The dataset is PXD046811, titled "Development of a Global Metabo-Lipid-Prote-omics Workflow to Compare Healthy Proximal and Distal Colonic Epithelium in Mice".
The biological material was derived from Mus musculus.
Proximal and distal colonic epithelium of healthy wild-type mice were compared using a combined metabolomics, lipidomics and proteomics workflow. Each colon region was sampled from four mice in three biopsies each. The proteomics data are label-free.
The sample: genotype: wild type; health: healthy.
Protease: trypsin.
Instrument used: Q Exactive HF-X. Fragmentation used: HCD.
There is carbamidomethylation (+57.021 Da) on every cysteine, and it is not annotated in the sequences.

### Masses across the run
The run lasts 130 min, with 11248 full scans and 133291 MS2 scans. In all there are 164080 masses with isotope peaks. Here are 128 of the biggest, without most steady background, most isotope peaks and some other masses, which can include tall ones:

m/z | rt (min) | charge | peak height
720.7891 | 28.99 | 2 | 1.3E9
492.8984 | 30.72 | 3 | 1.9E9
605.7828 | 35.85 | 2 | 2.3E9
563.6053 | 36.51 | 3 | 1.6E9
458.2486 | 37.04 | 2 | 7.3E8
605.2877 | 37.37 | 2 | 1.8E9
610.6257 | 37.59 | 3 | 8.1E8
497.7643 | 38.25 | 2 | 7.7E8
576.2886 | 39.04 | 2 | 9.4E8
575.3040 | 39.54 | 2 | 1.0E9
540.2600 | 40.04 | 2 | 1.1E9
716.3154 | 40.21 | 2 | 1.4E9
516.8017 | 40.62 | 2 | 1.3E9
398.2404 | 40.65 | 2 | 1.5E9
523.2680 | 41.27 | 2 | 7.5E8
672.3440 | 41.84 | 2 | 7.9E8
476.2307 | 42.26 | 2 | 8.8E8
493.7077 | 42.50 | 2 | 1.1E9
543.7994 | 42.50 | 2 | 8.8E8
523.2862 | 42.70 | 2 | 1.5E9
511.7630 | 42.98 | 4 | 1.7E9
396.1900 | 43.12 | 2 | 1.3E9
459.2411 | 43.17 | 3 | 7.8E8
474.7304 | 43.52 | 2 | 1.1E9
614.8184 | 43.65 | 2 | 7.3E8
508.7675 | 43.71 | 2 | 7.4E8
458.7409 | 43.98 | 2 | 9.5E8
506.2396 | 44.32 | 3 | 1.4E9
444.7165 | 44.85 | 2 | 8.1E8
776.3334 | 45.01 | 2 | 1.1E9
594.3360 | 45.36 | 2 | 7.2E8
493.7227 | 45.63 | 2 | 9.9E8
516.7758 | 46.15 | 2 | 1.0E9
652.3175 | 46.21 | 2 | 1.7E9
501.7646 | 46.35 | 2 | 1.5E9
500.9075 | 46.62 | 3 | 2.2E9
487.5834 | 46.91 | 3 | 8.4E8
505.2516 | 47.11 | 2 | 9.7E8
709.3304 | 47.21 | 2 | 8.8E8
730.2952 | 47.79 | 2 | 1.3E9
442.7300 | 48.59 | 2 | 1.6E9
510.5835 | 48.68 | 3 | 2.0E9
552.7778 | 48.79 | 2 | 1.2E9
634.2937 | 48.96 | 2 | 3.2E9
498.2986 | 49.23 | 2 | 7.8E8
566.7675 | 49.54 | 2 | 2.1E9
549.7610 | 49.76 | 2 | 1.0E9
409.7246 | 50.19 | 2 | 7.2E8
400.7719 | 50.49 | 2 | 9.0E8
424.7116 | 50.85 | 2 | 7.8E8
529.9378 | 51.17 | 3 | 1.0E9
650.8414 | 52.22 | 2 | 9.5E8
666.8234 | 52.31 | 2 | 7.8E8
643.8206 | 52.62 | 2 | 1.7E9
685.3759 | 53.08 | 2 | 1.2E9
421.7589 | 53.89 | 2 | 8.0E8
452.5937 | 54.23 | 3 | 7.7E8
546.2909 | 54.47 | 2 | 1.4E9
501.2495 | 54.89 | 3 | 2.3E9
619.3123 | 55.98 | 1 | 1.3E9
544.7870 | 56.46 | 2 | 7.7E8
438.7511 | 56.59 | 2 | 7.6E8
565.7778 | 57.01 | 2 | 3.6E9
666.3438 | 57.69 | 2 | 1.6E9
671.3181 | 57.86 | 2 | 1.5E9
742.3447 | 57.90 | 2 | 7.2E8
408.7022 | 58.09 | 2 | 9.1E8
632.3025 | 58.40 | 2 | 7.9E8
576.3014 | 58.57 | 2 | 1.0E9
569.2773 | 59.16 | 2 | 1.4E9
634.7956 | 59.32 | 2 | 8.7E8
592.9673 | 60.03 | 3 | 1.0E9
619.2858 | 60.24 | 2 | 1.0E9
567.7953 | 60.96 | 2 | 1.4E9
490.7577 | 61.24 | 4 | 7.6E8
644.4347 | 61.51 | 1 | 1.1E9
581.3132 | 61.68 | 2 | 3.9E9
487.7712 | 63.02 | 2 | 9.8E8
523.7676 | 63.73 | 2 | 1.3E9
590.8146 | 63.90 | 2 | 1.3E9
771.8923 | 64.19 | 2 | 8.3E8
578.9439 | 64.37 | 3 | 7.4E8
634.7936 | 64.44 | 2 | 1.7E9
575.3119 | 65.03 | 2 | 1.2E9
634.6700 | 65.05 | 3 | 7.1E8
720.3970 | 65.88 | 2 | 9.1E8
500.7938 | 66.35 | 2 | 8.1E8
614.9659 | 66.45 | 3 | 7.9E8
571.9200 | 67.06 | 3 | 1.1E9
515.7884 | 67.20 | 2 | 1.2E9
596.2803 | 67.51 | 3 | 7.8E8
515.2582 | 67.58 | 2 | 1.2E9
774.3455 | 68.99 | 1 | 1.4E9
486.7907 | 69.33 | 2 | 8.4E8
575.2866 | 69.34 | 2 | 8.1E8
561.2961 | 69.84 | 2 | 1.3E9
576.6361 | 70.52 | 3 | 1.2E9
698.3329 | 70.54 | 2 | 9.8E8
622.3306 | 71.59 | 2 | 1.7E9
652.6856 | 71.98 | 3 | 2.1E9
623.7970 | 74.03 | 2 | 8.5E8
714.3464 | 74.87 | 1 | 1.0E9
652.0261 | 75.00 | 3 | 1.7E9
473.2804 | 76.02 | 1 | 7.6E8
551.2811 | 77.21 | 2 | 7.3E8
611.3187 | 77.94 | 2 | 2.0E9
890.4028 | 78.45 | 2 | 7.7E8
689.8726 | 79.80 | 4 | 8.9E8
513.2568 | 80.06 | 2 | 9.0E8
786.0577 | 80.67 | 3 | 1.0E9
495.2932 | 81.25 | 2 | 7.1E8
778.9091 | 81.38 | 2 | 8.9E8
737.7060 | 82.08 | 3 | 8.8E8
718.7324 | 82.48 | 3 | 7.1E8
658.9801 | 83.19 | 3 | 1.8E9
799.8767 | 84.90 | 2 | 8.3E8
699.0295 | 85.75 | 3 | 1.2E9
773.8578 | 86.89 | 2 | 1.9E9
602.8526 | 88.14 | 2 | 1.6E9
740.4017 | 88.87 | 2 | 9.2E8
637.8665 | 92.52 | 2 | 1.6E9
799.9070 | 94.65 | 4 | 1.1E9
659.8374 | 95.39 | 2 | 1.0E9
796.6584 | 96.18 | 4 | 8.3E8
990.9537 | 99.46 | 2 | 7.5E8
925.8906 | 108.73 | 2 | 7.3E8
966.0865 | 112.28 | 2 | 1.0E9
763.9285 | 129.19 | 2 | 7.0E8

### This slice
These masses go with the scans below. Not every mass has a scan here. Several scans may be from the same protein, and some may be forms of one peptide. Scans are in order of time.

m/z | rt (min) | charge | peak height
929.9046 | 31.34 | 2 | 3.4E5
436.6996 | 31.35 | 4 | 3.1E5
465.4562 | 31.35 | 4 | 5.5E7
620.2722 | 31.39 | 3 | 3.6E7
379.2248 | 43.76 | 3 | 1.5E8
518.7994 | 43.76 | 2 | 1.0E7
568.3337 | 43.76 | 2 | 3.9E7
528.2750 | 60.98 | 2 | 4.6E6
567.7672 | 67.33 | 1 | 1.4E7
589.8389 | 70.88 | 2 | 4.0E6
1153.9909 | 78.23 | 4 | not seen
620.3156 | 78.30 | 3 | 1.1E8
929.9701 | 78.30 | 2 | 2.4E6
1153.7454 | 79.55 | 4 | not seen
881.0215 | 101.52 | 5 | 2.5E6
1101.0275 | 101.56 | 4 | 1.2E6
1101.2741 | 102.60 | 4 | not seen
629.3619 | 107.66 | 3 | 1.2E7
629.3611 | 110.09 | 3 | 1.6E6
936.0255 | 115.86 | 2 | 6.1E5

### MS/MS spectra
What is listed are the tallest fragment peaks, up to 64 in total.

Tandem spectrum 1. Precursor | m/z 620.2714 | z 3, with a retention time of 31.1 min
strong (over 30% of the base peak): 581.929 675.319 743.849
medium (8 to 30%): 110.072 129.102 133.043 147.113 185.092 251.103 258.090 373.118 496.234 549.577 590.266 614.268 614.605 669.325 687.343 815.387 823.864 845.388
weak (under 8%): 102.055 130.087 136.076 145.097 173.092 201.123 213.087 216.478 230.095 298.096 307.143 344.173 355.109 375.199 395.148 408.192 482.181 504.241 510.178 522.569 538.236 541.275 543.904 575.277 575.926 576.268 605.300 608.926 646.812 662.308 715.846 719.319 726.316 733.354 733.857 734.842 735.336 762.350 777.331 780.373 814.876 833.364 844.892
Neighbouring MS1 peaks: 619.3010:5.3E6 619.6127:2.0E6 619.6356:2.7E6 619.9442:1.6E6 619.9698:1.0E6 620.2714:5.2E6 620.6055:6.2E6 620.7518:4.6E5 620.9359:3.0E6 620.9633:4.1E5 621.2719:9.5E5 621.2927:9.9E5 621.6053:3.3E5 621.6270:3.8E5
Proposed peptide: DPCHGITCRPQETCK
Probability: 0.99
From: Mucin-2 (Fcgbp, E9Q9C6)
Peak assignments:
y14+++ 581.929
y12++ 743.849
y11++ 675.319
y13+++ 549.577
y1-H2O+ 129.102
y13++ 823.864
imm. C(cam) 133.043
y12+++ 496.234
prec-H2O+++ isotope 614.605
y9++ 590.266
y1+ 147.113
prec-H2O+++ 614.268
a2+ 185.092
imm. H 110.072
b3+ 373.118
y10++ 646.812
y2+ 307.143
b3-H2O+ 355.109
y1-NH3+ 130.087
y3+ 408.192
y6+ 762.350
imm. E 102.055
b2+ 213.087
y12-NH3++ 735.336
b4+ 510.178
a4+ 482.181
b12++ 726.316
PCH internal 395.148
y12-H2O++ 734.842

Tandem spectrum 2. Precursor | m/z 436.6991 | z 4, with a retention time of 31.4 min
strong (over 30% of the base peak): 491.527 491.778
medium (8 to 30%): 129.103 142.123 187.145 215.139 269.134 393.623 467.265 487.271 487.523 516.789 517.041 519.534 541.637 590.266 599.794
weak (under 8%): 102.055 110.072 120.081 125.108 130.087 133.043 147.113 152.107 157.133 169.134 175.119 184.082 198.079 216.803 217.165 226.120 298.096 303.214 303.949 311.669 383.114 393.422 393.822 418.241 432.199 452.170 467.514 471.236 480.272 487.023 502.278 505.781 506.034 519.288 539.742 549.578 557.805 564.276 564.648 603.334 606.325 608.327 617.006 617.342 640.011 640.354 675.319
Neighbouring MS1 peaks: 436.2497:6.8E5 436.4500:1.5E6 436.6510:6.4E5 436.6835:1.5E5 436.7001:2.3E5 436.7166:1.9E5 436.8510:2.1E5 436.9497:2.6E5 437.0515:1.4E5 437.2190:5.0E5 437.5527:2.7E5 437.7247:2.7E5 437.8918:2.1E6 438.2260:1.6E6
Relative to scan 1, this peptide measures about 115.03 Da lighter. The peaks in common include scan 1's y1+, y9++, y11++ and y13+++.
Proposed peptide: PCHGITCRPQETCK
Probability: 0.85
From: Mucin-2 (Fcgbp, E9Q9C6)
Peak assignments:
y9++ 590.266
y1-H2O+ 129.103
y8++ 539.742
y1+ 147.113
b3++ 198.079
b4+ 452.170
imm. C(cam) 133.043
imm. H 110.072
y11++ 675.319
y13+++ 549.578
y1-NH3+ 130.087
prec-H2O++++ 432.199
imm. E 102.055

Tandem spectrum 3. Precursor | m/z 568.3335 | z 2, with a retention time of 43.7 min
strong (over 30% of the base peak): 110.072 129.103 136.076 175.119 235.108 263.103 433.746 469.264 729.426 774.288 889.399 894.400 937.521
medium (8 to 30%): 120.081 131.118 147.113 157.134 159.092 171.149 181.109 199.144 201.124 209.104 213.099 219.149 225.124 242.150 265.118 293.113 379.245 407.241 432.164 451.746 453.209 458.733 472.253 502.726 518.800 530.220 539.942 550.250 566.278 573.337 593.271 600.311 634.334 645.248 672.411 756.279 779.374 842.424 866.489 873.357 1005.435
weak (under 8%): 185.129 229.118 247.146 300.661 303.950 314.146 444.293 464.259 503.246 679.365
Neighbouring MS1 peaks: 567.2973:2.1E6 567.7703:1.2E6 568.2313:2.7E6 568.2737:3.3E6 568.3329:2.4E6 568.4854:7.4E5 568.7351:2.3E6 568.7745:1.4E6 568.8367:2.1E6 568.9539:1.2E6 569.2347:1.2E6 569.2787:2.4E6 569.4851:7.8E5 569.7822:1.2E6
Proposed peptide: VVAHGVEVAVR
Probability: 0.99
From: Mucin-2 (Fcgbp, E9Q9C6)
Peak assignments:
y7+ 729.426
y8++ 433.746
imm. H 110.072
y9++ 469.264
y1+ 175.119
y9+ 937.521
a2+ 171.149
y8+ 866.489
b2+ 199.144
y10++ 518.800
a4+ 379.245
b4+ 407.241
y6+ 672.411
y5+ 573.337
b5+ 464.259
y4+ 444.293
Probably mixed in: DFVEDDTTHG (2+), giving y2+ 213.099, b2+ 263.103, y3+ 314.146, y5+ 530.220, y6+ 645.248, y7+ 774.288, y8+ 873.357

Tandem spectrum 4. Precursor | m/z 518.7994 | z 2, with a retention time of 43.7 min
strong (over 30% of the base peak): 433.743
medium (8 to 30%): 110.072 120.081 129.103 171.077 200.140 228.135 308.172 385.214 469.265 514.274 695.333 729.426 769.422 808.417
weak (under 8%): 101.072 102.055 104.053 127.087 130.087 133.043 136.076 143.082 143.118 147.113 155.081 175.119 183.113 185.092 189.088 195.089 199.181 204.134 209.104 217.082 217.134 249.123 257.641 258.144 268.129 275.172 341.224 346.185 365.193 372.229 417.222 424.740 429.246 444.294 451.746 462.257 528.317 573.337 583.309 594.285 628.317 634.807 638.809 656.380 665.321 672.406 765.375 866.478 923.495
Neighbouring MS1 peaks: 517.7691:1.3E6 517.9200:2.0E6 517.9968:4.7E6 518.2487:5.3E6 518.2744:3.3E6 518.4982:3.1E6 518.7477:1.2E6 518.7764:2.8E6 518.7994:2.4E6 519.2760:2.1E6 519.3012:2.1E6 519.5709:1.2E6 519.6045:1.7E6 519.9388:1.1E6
Against scan 3, this peptide measures about 99.07 Da lighter. The two peak together, so the shorter may have broken off the longer in the ion source. Shared peaks include that scan's y1+, y4+, y5+, y6+, y7+, y8+, y8++ and y9++. Moved by the same mass: that scan's b4+ to 308.172 (b3+ here), b5+ to 365.193 (b4+ here).
Proposed peptide: VAHGVEVAVR
Probability: 0.99
From: Mucin-2 (Fcgbp, E9Q9C6)
Peak assignments:
y8++ 433.743
y7+ 729.426
imm. H 110.072
b3+ 308.172
y9++ 469.265
y8+ 866.478
y1+ 175.119
y5+ 573.337
y6+ 672.406
AH internal 209.104
HG internal 195.089
imm. E 102.055
y4+ 444.294
b4+ 365.193
a2+ 143.118
y8-H2O++ 424.740

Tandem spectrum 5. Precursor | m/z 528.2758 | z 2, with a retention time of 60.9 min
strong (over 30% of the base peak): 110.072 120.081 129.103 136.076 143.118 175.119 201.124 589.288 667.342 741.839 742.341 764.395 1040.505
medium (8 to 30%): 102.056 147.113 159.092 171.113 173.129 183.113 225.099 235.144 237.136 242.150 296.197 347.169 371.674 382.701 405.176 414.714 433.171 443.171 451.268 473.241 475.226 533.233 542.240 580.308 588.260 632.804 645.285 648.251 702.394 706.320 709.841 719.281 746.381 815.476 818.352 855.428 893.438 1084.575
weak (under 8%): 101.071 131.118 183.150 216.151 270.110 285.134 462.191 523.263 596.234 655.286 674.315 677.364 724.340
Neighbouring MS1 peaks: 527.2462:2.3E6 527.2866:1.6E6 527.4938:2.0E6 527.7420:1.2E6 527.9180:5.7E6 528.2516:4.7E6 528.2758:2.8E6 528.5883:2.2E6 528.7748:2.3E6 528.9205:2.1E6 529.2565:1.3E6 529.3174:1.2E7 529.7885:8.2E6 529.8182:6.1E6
Proposed peptide: VTIPGN(+0.98)YYK
Probability: 0.98
From: Mucin-2 (Fcgbp, E9Q9C6)
Peak assignments:
y6+ 742.341
imm. Y 136.076
b2+ 201.124
y1-H2O+ 129.103
b2-H2O+ 183.113
y6++ 371.674
a2+ 173.129
y3+ 473.241
b3-H2O+ 296.197
b7+ 746.381
y1+ 147.113
PGN(+0.98)Y internal 433.171
y4+ 588.260
y7+ 855.428
y5+ 645.285
PGN(+0.98)YY internal 596.234
PGN(+0.98) internal 270.110

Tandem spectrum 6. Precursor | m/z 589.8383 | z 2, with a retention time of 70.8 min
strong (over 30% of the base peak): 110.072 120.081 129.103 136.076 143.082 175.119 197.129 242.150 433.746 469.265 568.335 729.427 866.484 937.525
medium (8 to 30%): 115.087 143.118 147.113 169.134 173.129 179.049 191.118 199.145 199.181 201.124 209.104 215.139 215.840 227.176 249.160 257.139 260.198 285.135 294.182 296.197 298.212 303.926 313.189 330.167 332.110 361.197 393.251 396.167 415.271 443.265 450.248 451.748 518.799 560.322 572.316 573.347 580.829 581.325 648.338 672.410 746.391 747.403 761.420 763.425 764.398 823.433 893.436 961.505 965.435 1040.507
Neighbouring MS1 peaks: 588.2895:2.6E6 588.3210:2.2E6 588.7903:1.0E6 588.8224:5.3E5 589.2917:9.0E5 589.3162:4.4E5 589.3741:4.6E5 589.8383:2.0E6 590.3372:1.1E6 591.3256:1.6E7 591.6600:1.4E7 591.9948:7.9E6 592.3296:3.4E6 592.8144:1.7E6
Against scan 3, this peptide measures about 43.01 Da heavier. The peaks in common include scan 3's y1+, y6+, y7+, y8+, y8++, y9+, y9++ and y10++. Moved by the same mass: that scan's b2+ to 242.150, b4+ to 450.248.
Proposed peptide: (+43.01)-VVAHGVEVAVR
Probability: 0.90
From: Mucin-2 (Fcgbp, E9Q9C6)
Peak assignments:
y7+ 729.427
imm. H 110.072
y8++ 433.746
b2+ 242.150
y8+ 866.484
y1+ 175.119
y9++ 469.265
y9+ 937.525
b1+ 143.082
y10++ 518.799
prec-NH3++ 581.325
b3+ 313.189
a1+ 115.087
b4+ 450.248
y6+ 672.410
AH internal 209.104
prec-H2O++ 580.829

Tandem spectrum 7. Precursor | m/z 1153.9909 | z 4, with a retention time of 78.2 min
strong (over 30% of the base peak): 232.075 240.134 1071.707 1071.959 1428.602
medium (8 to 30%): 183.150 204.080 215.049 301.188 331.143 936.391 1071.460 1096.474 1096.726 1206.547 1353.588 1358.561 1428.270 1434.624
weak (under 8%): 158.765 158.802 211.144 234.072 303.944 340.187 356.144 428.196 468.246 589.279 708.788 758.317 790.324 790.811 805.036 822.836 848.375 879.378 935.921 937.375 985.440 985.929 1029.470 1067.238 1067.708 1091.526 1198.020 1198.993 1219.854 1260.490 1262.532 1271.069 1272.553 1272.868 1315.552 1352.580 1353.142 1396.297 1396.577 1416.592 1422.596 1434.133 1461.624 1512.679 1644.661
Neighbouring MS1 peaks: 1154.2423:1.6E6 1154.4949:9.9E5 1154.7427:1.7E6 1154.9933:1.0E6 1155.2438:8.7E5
Proposed peptide: ACVPIEQCGCYHN(+0.98)GVYYEPEESVLIENCQQHCVCQPGK
Probability: 0.85
From: Mucin-2 (Fcgbp, E9Q9C6)
Peak assignments:
b2+ 232.075
b24++ 1428.602
y35++++ 2nd isotope 1071.959
y35++++ isotope 1071.707
b3+ 331.143
y3+ 301.188
y20++ 1206.547
y35+++ 1428.270
PI-CO internal 183.150
y23++ isotope 1434.624
a2+ 204.080
y9-NH3+ 1096.474
y35++++ 1071.460
y15++ 935.921
y22++ 1352.580
PIE internal 340.187
y8+ 985.440
y5+ 589.279
y12++ 758.317
PI internal 211.144
y23++ 1434.133
y21++ 1271.069
y13+ 1644.661
y13++ 822.836
y14++ 879.378
y7+ 848.375
EPE internal 356.144
PIEQ internal 468.246
b4+ 428.196
y20-NH3++ 1198.020

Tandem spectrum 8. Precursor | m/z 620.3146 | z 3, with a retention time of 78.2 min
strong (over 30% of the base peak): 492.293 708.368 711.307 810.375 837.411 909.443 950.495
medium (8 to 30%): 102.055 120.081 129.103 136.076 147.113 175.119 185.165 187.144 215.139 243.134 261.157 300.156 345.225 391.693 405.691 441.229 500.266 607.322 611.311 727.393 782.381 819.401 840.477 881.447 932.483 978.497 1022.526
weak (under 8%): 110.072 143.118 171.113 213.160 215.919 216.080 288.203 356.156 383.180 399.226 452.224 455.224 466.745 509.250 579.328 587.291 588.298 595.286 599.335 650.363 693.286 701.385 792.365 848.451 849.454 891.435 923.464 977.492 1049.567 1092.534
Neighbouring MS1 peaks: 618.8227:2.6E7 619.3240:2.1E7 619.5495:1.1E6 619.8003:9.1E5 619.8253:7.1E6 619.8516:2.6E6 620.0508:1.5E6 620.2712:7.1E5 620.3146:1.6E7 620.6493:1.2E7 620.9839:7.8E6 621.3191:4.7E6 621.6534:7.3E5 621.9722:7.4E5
Proposed peptide: VSQHGSDVVIETDFGLR
Probability: 0.99
From: Mucin-2 (Fcgbp, E9Q9C6)
Peak assignments:
b8+ 810.375
y7+ 837.411
b9+ 909.443
y6+ 708.368
y8+ 950.495
y4+ 492.293
b7+ 711.307
y5+ 607.322
y7-H2O+ 819.401
y3+ 345.225
IE internal 243.134
y1+ 175.119
IE-CO internal 215.139
imm. F 120.081
a8+ 782.381
b8++ 405.691
b10+ 1022.526
y8-H2O+ 932.483
VI-CO internal 185.165
a9+ 881.447
imm. E 102.055
b8-H2O+ 792.365
b7++ 356.156
GL internal 171.113
b9++ 455.224
b9-H2O+ 891.435
imm. H 110.072
y8-H2O++ 466.745
VI internal 213.160
y9+ 1049.567
GL-CO internal 143.118
y16+++ 587.291
b4+ 452.224
y2+ 288.203
b5+ 509.250

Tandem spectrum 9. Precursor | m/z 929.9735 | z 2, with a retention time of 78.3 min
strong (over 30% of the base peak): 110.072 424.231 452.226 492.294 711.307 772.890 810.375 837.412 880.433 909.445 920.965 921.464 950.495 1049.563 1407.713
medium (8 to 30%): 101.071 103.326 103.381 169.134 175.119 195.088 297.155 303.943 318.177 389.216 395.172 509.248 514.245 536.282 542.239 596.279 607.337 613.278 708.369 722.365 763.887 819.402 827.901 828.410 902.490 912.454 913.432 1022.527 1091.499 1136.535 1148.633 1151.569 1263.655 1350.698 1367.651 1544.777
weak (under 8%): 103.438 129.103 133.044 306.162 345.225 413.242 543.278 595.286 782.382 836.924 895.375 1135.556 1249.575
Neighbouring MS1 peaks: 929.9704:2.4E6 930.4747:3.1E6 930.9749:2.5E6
The same neutral mass as scan 8, in a different charge state and at about the same time. Shared peaks include that scan's b10+, y1+, y3+, y4+, y6+, y7+, y8+ and y9+.
Proposed peptide: VSQHGSDVVIETDFGLR
Probability: 0.99
From: Mucin-2 (Fcgbp, E9Q9C6)
Peak assignments:
y14++ 772.890
y13+ 1407.713
y4+ 492.294
prec-NH3++ 921.464
y8+ 950.495
y7+ 837.412
y9+ 1049.563
prec-H2O++ 920.965
b4+ 452.226
a4+ 424.231
imm. H 110.072
b7+ 711.307
b8+ 810.375
b9+ 909.445
y16++ 880.433
y10+ 1148.633
y12+ 1350.698
y15-NH3++ 828.410
y6+ 708.369
b5+ 509.248
y1+ 175.119
y11+ 1263.655
b10+ 1022.527
imm. Q 101.071
b13+ 1367.651
b6+ 596.279
y14+ 1544.777
y7-H2O+ 819.402
b11+ 1151.569
y14-H2O++ 763.887
b3-H2O+ 297.155
HG internal 195.088
y15++ 836.924
y3+ 345.225
a8+ 782.382

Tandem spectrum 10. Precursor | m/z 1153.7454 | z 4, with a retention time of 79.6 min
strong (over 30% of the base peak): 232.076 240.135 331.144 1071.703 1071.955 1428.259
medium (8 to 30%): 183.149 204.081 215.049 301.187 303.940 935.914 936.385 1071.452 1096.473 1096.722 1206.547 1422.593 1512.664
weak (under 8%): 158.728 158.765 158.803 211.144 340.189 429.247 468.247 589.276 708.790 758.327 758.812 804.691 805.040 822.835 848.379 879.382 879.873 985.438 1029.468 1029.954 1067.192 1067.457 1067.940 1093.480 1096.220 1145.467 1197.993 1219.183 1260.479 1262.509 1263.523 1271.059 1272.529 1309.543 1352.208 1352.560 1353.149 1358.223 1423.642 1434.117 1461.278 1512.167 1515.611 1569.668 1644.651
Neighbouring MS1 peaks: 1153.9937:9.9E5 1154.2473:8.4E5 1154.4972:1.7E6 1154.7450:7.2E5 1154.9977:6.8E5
Compared with scan 7, the neutral mass is about 0.98 Da lighter. The peaks in common include scan 7's y12++, y13+, y13++, y14++, y15++, y20++, y21++ and y23++.
Proposed peptide: ACVPIEQCGCYHNGVYYEPEESVLIENCQQHCVCQPGK
Probability: 0.90
From: Mucin-2 (Fcgbp, E9Q9C6)
Peak assignments:
b2+ 232.076
b3+ 331.144
y3+ 301.187
y20++ 1206.547
y25++ isotope 1512.664
PI-CO internal 183.149
a2+ 204.081
y9-NH3+ 1096.473
y15++ 935.914
y8+ 985.438
PIE internal 340.189
PI internal 211.144
y12++ 758.327
y25++ 1512.167
y7+ 848.379
y20+++ 804.691
y18++ 1093.480
y14++ 879.382
y5+ 589.276
PIEQ internal 468.247
y13+ 1644.651
y23++ 1434.117
y21++ 1271.059
y4+ 429.247
y12+ 1515.611
y13++ 822.835

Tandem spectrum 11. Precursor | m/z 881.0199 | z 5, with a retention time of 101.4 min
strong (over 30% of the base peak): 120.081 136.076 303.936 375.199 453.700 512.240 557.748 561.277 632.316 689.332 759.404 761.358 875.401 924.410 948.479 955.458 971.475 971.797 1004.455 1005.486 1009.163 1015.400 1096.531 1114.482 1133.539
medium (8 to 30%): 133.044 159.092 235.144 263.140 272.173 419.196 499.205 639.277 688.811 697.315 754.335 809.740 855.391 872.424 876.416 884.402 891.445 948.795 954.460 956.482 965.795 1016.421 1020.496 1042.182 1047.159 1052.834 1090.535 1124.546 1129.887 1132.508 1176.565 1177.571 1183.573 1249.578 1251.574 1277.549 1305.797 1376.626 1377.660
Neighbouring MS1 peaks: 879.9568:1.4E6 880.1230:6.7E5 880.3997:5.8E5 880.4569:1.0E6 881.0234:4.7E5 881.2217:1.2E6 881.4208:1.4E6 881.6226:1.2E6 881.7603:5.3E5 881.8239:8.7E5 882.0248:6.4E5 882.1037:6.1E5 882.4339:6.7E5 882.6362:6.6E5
Proposed peptide: RFDFMGTCVYVLAQTCGNRPGLHQFTVLQENEAWGNGK
Probability: 0.90
From: Mucin-2 (Fcgbp, E9Q9C6)
Peak assignments:
imm. Y 136.076
b9+ 1114.482
y6+ 632.316
y5+ 561.277
y4+ 375.199
y9+ 1004.455
b8+ 1015.400
y27+++ 1009.163
y29+++ 1096.531
imm. F 120.081
y7+ 761.358
y26+++ 971.475
b9++ 557.748
y8+ 875.401
y18-H2O++ 1005.486
b10++ 639.277
b11++ 688.811
imm. W 159.092
b8-H2O++ 499.205
y28+++ 1042.182
b10+ 1277.549
b28+++ 1090.535
imm. C(cam) 133.044
b6+ 754.335
b7+ 855.391
b5+ 697.315
VY internal 263.140
b27+++ 1052.834
y10+ 1132.508
VY-CO internal 235.144
b11+ 1376.626

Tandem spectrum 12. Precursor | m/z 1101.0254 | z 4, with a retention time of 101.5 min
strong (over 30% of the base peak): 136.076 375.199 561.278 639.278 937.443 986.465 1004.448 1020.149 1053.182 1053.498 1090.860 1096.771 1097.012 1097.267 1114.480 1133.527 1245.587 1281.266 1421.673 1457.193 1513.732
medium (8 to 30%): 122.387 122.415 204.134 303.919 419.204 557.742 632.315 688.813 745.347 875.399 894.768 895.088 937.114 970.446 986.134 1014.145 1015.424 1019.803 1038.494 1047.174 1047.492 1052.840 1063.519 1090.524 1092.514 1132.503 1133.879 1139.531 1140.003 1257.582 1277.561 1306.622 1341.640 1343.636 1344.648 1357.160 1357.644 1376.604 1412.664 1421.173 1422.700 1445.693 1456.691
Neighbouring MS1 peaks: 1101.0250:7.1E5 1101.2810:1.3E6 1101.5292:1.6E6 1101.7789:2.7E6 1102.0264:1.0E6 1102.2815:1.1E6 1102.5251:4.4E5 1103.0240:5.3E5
The same neutral mass as scan 11, in a different charge state and at about the same time. Shared peaks include scan 11's b27+++, b28+++, y4+, y5+, y6+, y8+, y9+ and y10+.
Proposed peptide: RFDFMGTCVYVLAQTCGNRPGLHQFTVLQENEAWGNGK
Probability: 0.99
From: Mucin-2 (Fcgbp, E9Q9C6)
Peak assignments:
b27+++ isotope 1053.182
imm. Y 136.076
b24+++ isotope 937.443
b28+++ isotope 1090.860
y26++ isotope 1457.193
y11+ 1245.587
b9+ 1114.480
y25++ isotope 1421.673
b25+++ isotope 986.465
y4+ 375.199
y5+ 561.278
prec-NH3++++ 1096.771
b10++ 639.278
y9+ 1004.448
y10+ 1132.503
b11++ 688.813
b10+ 1277.561
b24+++ 937.114
y8+ 875.399
b27+++ 1052.840
b11+ 1376.604
y26++ 1456.691
b28+++ 1090.524
b26+++ 1019.803
b9++ 557.742
y13+ 1445.693
b3+ 419.204
y6+ 632.315
y24++ 1357.160
b12++ 745.347
y12+ 1344.648
y25++ 1421.173
y2+ 204.134
y23++ 1306.622
b25+++ 986.134
b8+ 1015.424
y25-NH3++ 1412.664

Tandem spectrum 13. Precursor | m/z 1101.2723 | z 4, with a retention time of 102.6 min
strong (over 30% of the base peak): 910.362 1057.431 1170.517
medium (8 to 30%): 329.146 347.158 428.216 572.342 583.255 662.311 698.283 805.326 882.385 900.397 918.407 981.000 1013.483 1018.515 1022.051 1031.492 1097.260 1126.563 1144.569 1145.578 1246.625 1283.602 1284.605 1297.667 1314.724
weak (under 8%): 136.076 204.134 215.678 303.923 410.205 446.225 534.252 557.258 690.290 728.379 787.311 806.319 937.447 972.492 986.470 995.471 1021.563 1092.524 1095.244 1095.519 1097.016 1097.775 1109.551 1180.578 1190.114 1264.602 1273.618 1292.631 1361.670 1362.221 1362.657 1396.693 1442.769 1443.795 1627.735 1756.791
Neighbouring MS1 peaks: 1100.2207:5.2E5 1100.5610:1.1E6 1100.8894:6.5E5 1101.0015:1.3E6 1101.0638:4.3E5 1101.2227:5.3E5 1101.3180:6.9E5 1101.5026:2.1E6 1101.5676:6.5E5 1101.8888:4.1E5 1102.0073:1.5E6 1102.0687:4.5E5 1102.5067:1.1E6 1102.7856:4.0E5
Proposed peptide: unidentified

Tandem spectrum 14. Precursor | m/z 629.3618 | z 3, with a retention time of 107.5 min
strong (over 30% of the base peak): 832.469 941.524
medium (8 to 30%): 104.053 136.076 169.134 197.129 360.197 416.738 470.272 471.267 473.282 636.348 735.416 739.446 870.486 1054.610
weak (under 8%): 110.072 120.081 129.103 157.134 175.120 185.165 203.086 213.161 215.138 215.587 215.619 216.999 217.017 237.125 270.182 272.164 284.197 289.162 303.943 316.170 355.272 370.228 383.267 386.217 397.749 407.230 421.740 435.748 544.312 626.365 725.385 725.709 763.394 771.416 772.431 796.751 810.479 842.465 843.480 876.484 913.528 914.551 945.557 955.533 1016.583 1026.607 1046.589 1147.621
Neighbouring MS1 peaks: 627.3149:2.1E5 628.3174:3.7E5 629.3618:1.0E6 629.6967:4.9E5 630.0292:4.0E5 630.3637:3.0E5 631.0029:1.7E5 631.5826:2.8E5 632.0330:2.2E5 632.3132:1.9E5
Proposed peptide: VRVN(+0.98)GVLMALPVYLAGGR
Probability: 0.95
From: Mucin-2 (Fcgbp, E9Q9C6)
Peak assignments:
y8+ 832.469
b9+ 941.524
y6+ 636.348
b7+ 739.446
y8++ 416.738
b10+ 1054.610
imm. M 104.053
b8+ 870.486
PV-CO internal 169.134
y5+ 473.282
y4+ 360.197
PV internal 197.129
b4+ 470.272
y7+ 735.416
imm. Y 136.076
b9++ 471.267
b6+ 626.365
a10+ 1026.607
VL-CO internal 185.165
a9+ 913.528
b8++ 435.748
b2-NH3++ 120.081
y3+ 289.162
VL internal 213.161
y9+ 945.557
GVL internal 270.182
b7++ 370.228
y10+ 1016.583
y1+ 175.120
y11+ 1147.621
MA internal 203.086
LMA internal 316.170
PVYLA internal 544.312

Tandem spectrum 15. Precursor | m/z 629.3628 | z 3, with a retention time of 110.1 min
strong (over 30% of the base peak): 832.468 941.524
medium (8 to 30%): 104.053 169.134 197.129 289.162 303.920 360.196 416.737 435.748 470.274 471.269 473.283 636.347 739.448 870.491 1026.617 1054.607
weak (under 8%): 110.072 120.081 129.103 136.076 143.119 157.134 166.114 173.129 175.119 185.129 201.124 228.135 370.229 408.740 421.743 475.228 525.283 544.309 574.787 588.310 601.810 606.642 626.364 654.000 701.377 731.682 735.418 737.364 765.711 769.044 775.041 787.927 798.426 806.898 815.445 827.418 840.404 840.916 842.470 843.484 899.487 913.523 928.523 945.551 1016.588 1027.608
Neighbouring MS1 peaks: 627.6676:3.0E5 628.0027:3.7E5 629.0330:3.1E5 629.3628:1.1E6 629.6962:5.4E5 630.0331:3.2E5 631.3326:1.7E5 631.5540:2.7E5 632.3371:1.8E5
Same precursor as scan 14, but 3 min later. The peaks in common include that scan's y4+, y5+, y6+, y7+, y8+, y8++, y9+ and y10+.
Proposed peptide: VRVN(+0.98)GVLMALPVYLAGGR
Probability: 0.90
From: Mucin-2 (Fcgbp, E9Q9C6)
Peak assignments:
y8+ 832.468
b9+ 941.524
b7+ 739.448
y6+ 636.347
y8++ 416.737
b10+ 1054.607
imm. M 104.053
b8+ 870.491
y5+ 473.283
y4+ 360.196
PV-CO internal 169.134
PV internal 197.129
a10+ 1026.617
y3+ 289.162
b4+ 470.274
b9++ 471.269
b8++ 435.748
b6+ 626.364
y7+ 735.418
y1+ 175.119
y8-NH3+ 815.445
imm. Y 136.076
y10+ 1016.588
y9+ 945.551
b7++ 370.229
y16+++ 544.309
AL-CO internal 157.134
y9-NH3+ 928.523
AL internal 185.129

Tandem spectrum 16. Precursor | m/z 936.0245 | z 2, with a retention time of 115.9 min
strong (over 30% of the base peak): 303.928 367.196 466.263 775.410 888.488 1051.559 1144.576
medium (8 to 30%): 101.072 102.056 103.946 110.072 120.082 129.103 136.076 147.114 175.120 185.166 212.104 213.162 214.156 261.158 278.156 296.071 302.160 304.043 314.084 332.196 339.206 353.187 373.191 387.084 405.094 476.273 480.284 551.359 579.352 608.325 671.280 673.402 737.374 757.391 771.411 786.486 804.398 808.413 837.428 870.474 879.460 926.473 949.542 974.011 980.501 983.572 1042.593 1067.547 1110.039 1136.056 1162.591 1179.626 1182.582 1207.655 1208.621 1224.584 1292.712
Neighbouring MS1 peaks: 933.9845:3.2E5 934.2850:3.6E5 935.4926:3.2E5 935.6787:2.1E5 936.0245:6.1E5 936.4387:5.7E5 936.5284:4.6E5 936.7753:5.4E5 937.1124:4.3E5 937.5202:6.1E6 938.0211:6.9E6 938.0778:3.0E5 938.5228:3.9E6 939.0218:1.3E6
Proposed peptide: VLID(-18.01)GVLQYLPFQAAGGK
Probability: 0.85
From: Mucin-2 (Fcgbp, E9Q9C6)
Peak assignments:
y8+ 775.410
y10+ 1051.559
y12+ 1292.712
a2+ 185.166
y11+ 1179.626
y1-H2O+ 129.103
imm. F 120.082
b2+ 213.162
y1+ 147.114
y3+ 261.158
imm. Y 136.076
b6+ 579.352
a6+ 551.359
b5+ 480.284
PFQ internal 373.191
y4+ 332.196
y11-NH3+ 1162.591
b9+ 983.572
imm. Q 101.072

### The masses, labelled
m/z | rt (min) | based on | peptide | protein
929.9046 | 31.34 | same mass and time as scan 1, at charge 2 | DPCHGITCRPQETCK | Fcgbp
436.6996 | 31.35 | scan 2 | PCHGITCRPQETCK | Fcgbp
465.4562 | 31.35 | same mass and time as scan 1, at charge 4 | DPCHGITCRPQETCK | Fcgbp
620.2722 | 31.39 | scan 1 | DPCHGITCRPQETCK | Fcgbp
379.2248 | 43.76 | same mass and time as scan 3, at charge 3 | VVAHGVEVAVR | Fcgbp
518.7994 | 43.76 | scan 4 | VAHGVEVAVR | Fcgbp
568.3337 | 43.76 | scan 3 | VVAHGVEVAVR | Fcgbp
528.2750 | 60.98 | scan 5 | VTIPGN(+0.98)YYK | Fcgbp
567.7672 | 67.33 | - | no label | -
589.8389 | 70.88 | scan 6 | (+43.01)-VVAHGVEVAVR | Fcgbp
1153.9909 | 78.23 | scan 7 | ACVPIEQCGCYHN(+0.98)GVYYEPEESVLIENCQQHCVCQPGK | Fcgbp
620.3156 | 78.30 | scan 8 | VSQHGSDVVIETDFGLR | Fcgbp
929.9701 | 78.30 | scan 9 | VSQHGSDVVIETDFGLR | Fcgbp
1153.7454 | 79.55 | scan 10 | ACVPIEQCGCYHNGVYYEPEESVLIENCQQHCVCQPGK | Fcgbp
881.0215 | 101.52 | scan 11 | RFDFMGTCVYVLAQTCGNRPGLHQFTVLQENEAWGNGK | Fcgbp
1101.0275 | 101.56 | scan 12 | RFDFMGTCVYVLAQTCGNRPGLHQFTVLQENEAWGNGK | Fcgbp
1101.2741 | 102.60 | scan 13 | no label | -
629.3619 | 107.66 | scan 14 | VRVN(+0.98)GVLMALPVYLAGGR | Fcgbp
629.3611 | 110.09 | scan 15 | VRVN(+0.98)GVLMALPVYLAGGR | Fcgbp
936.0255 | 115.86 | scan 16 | VLID(-18.01)GVLQYLPFQAAGGK | Fcgbp

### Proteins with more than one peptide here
- Scans 1, 2, 3, 4, 5, 6, 7, 8, 9, 10, 11, 12, 14, 15 and 16: 10 peptides of Mucin-2 (Fcgbp, E9Q9C6). These scans cover residues 509-519, 526-543, 851-888, 933-949, 960-968, 1158-1195, 1223-1237 and 1334-1351 of its 2583 residues.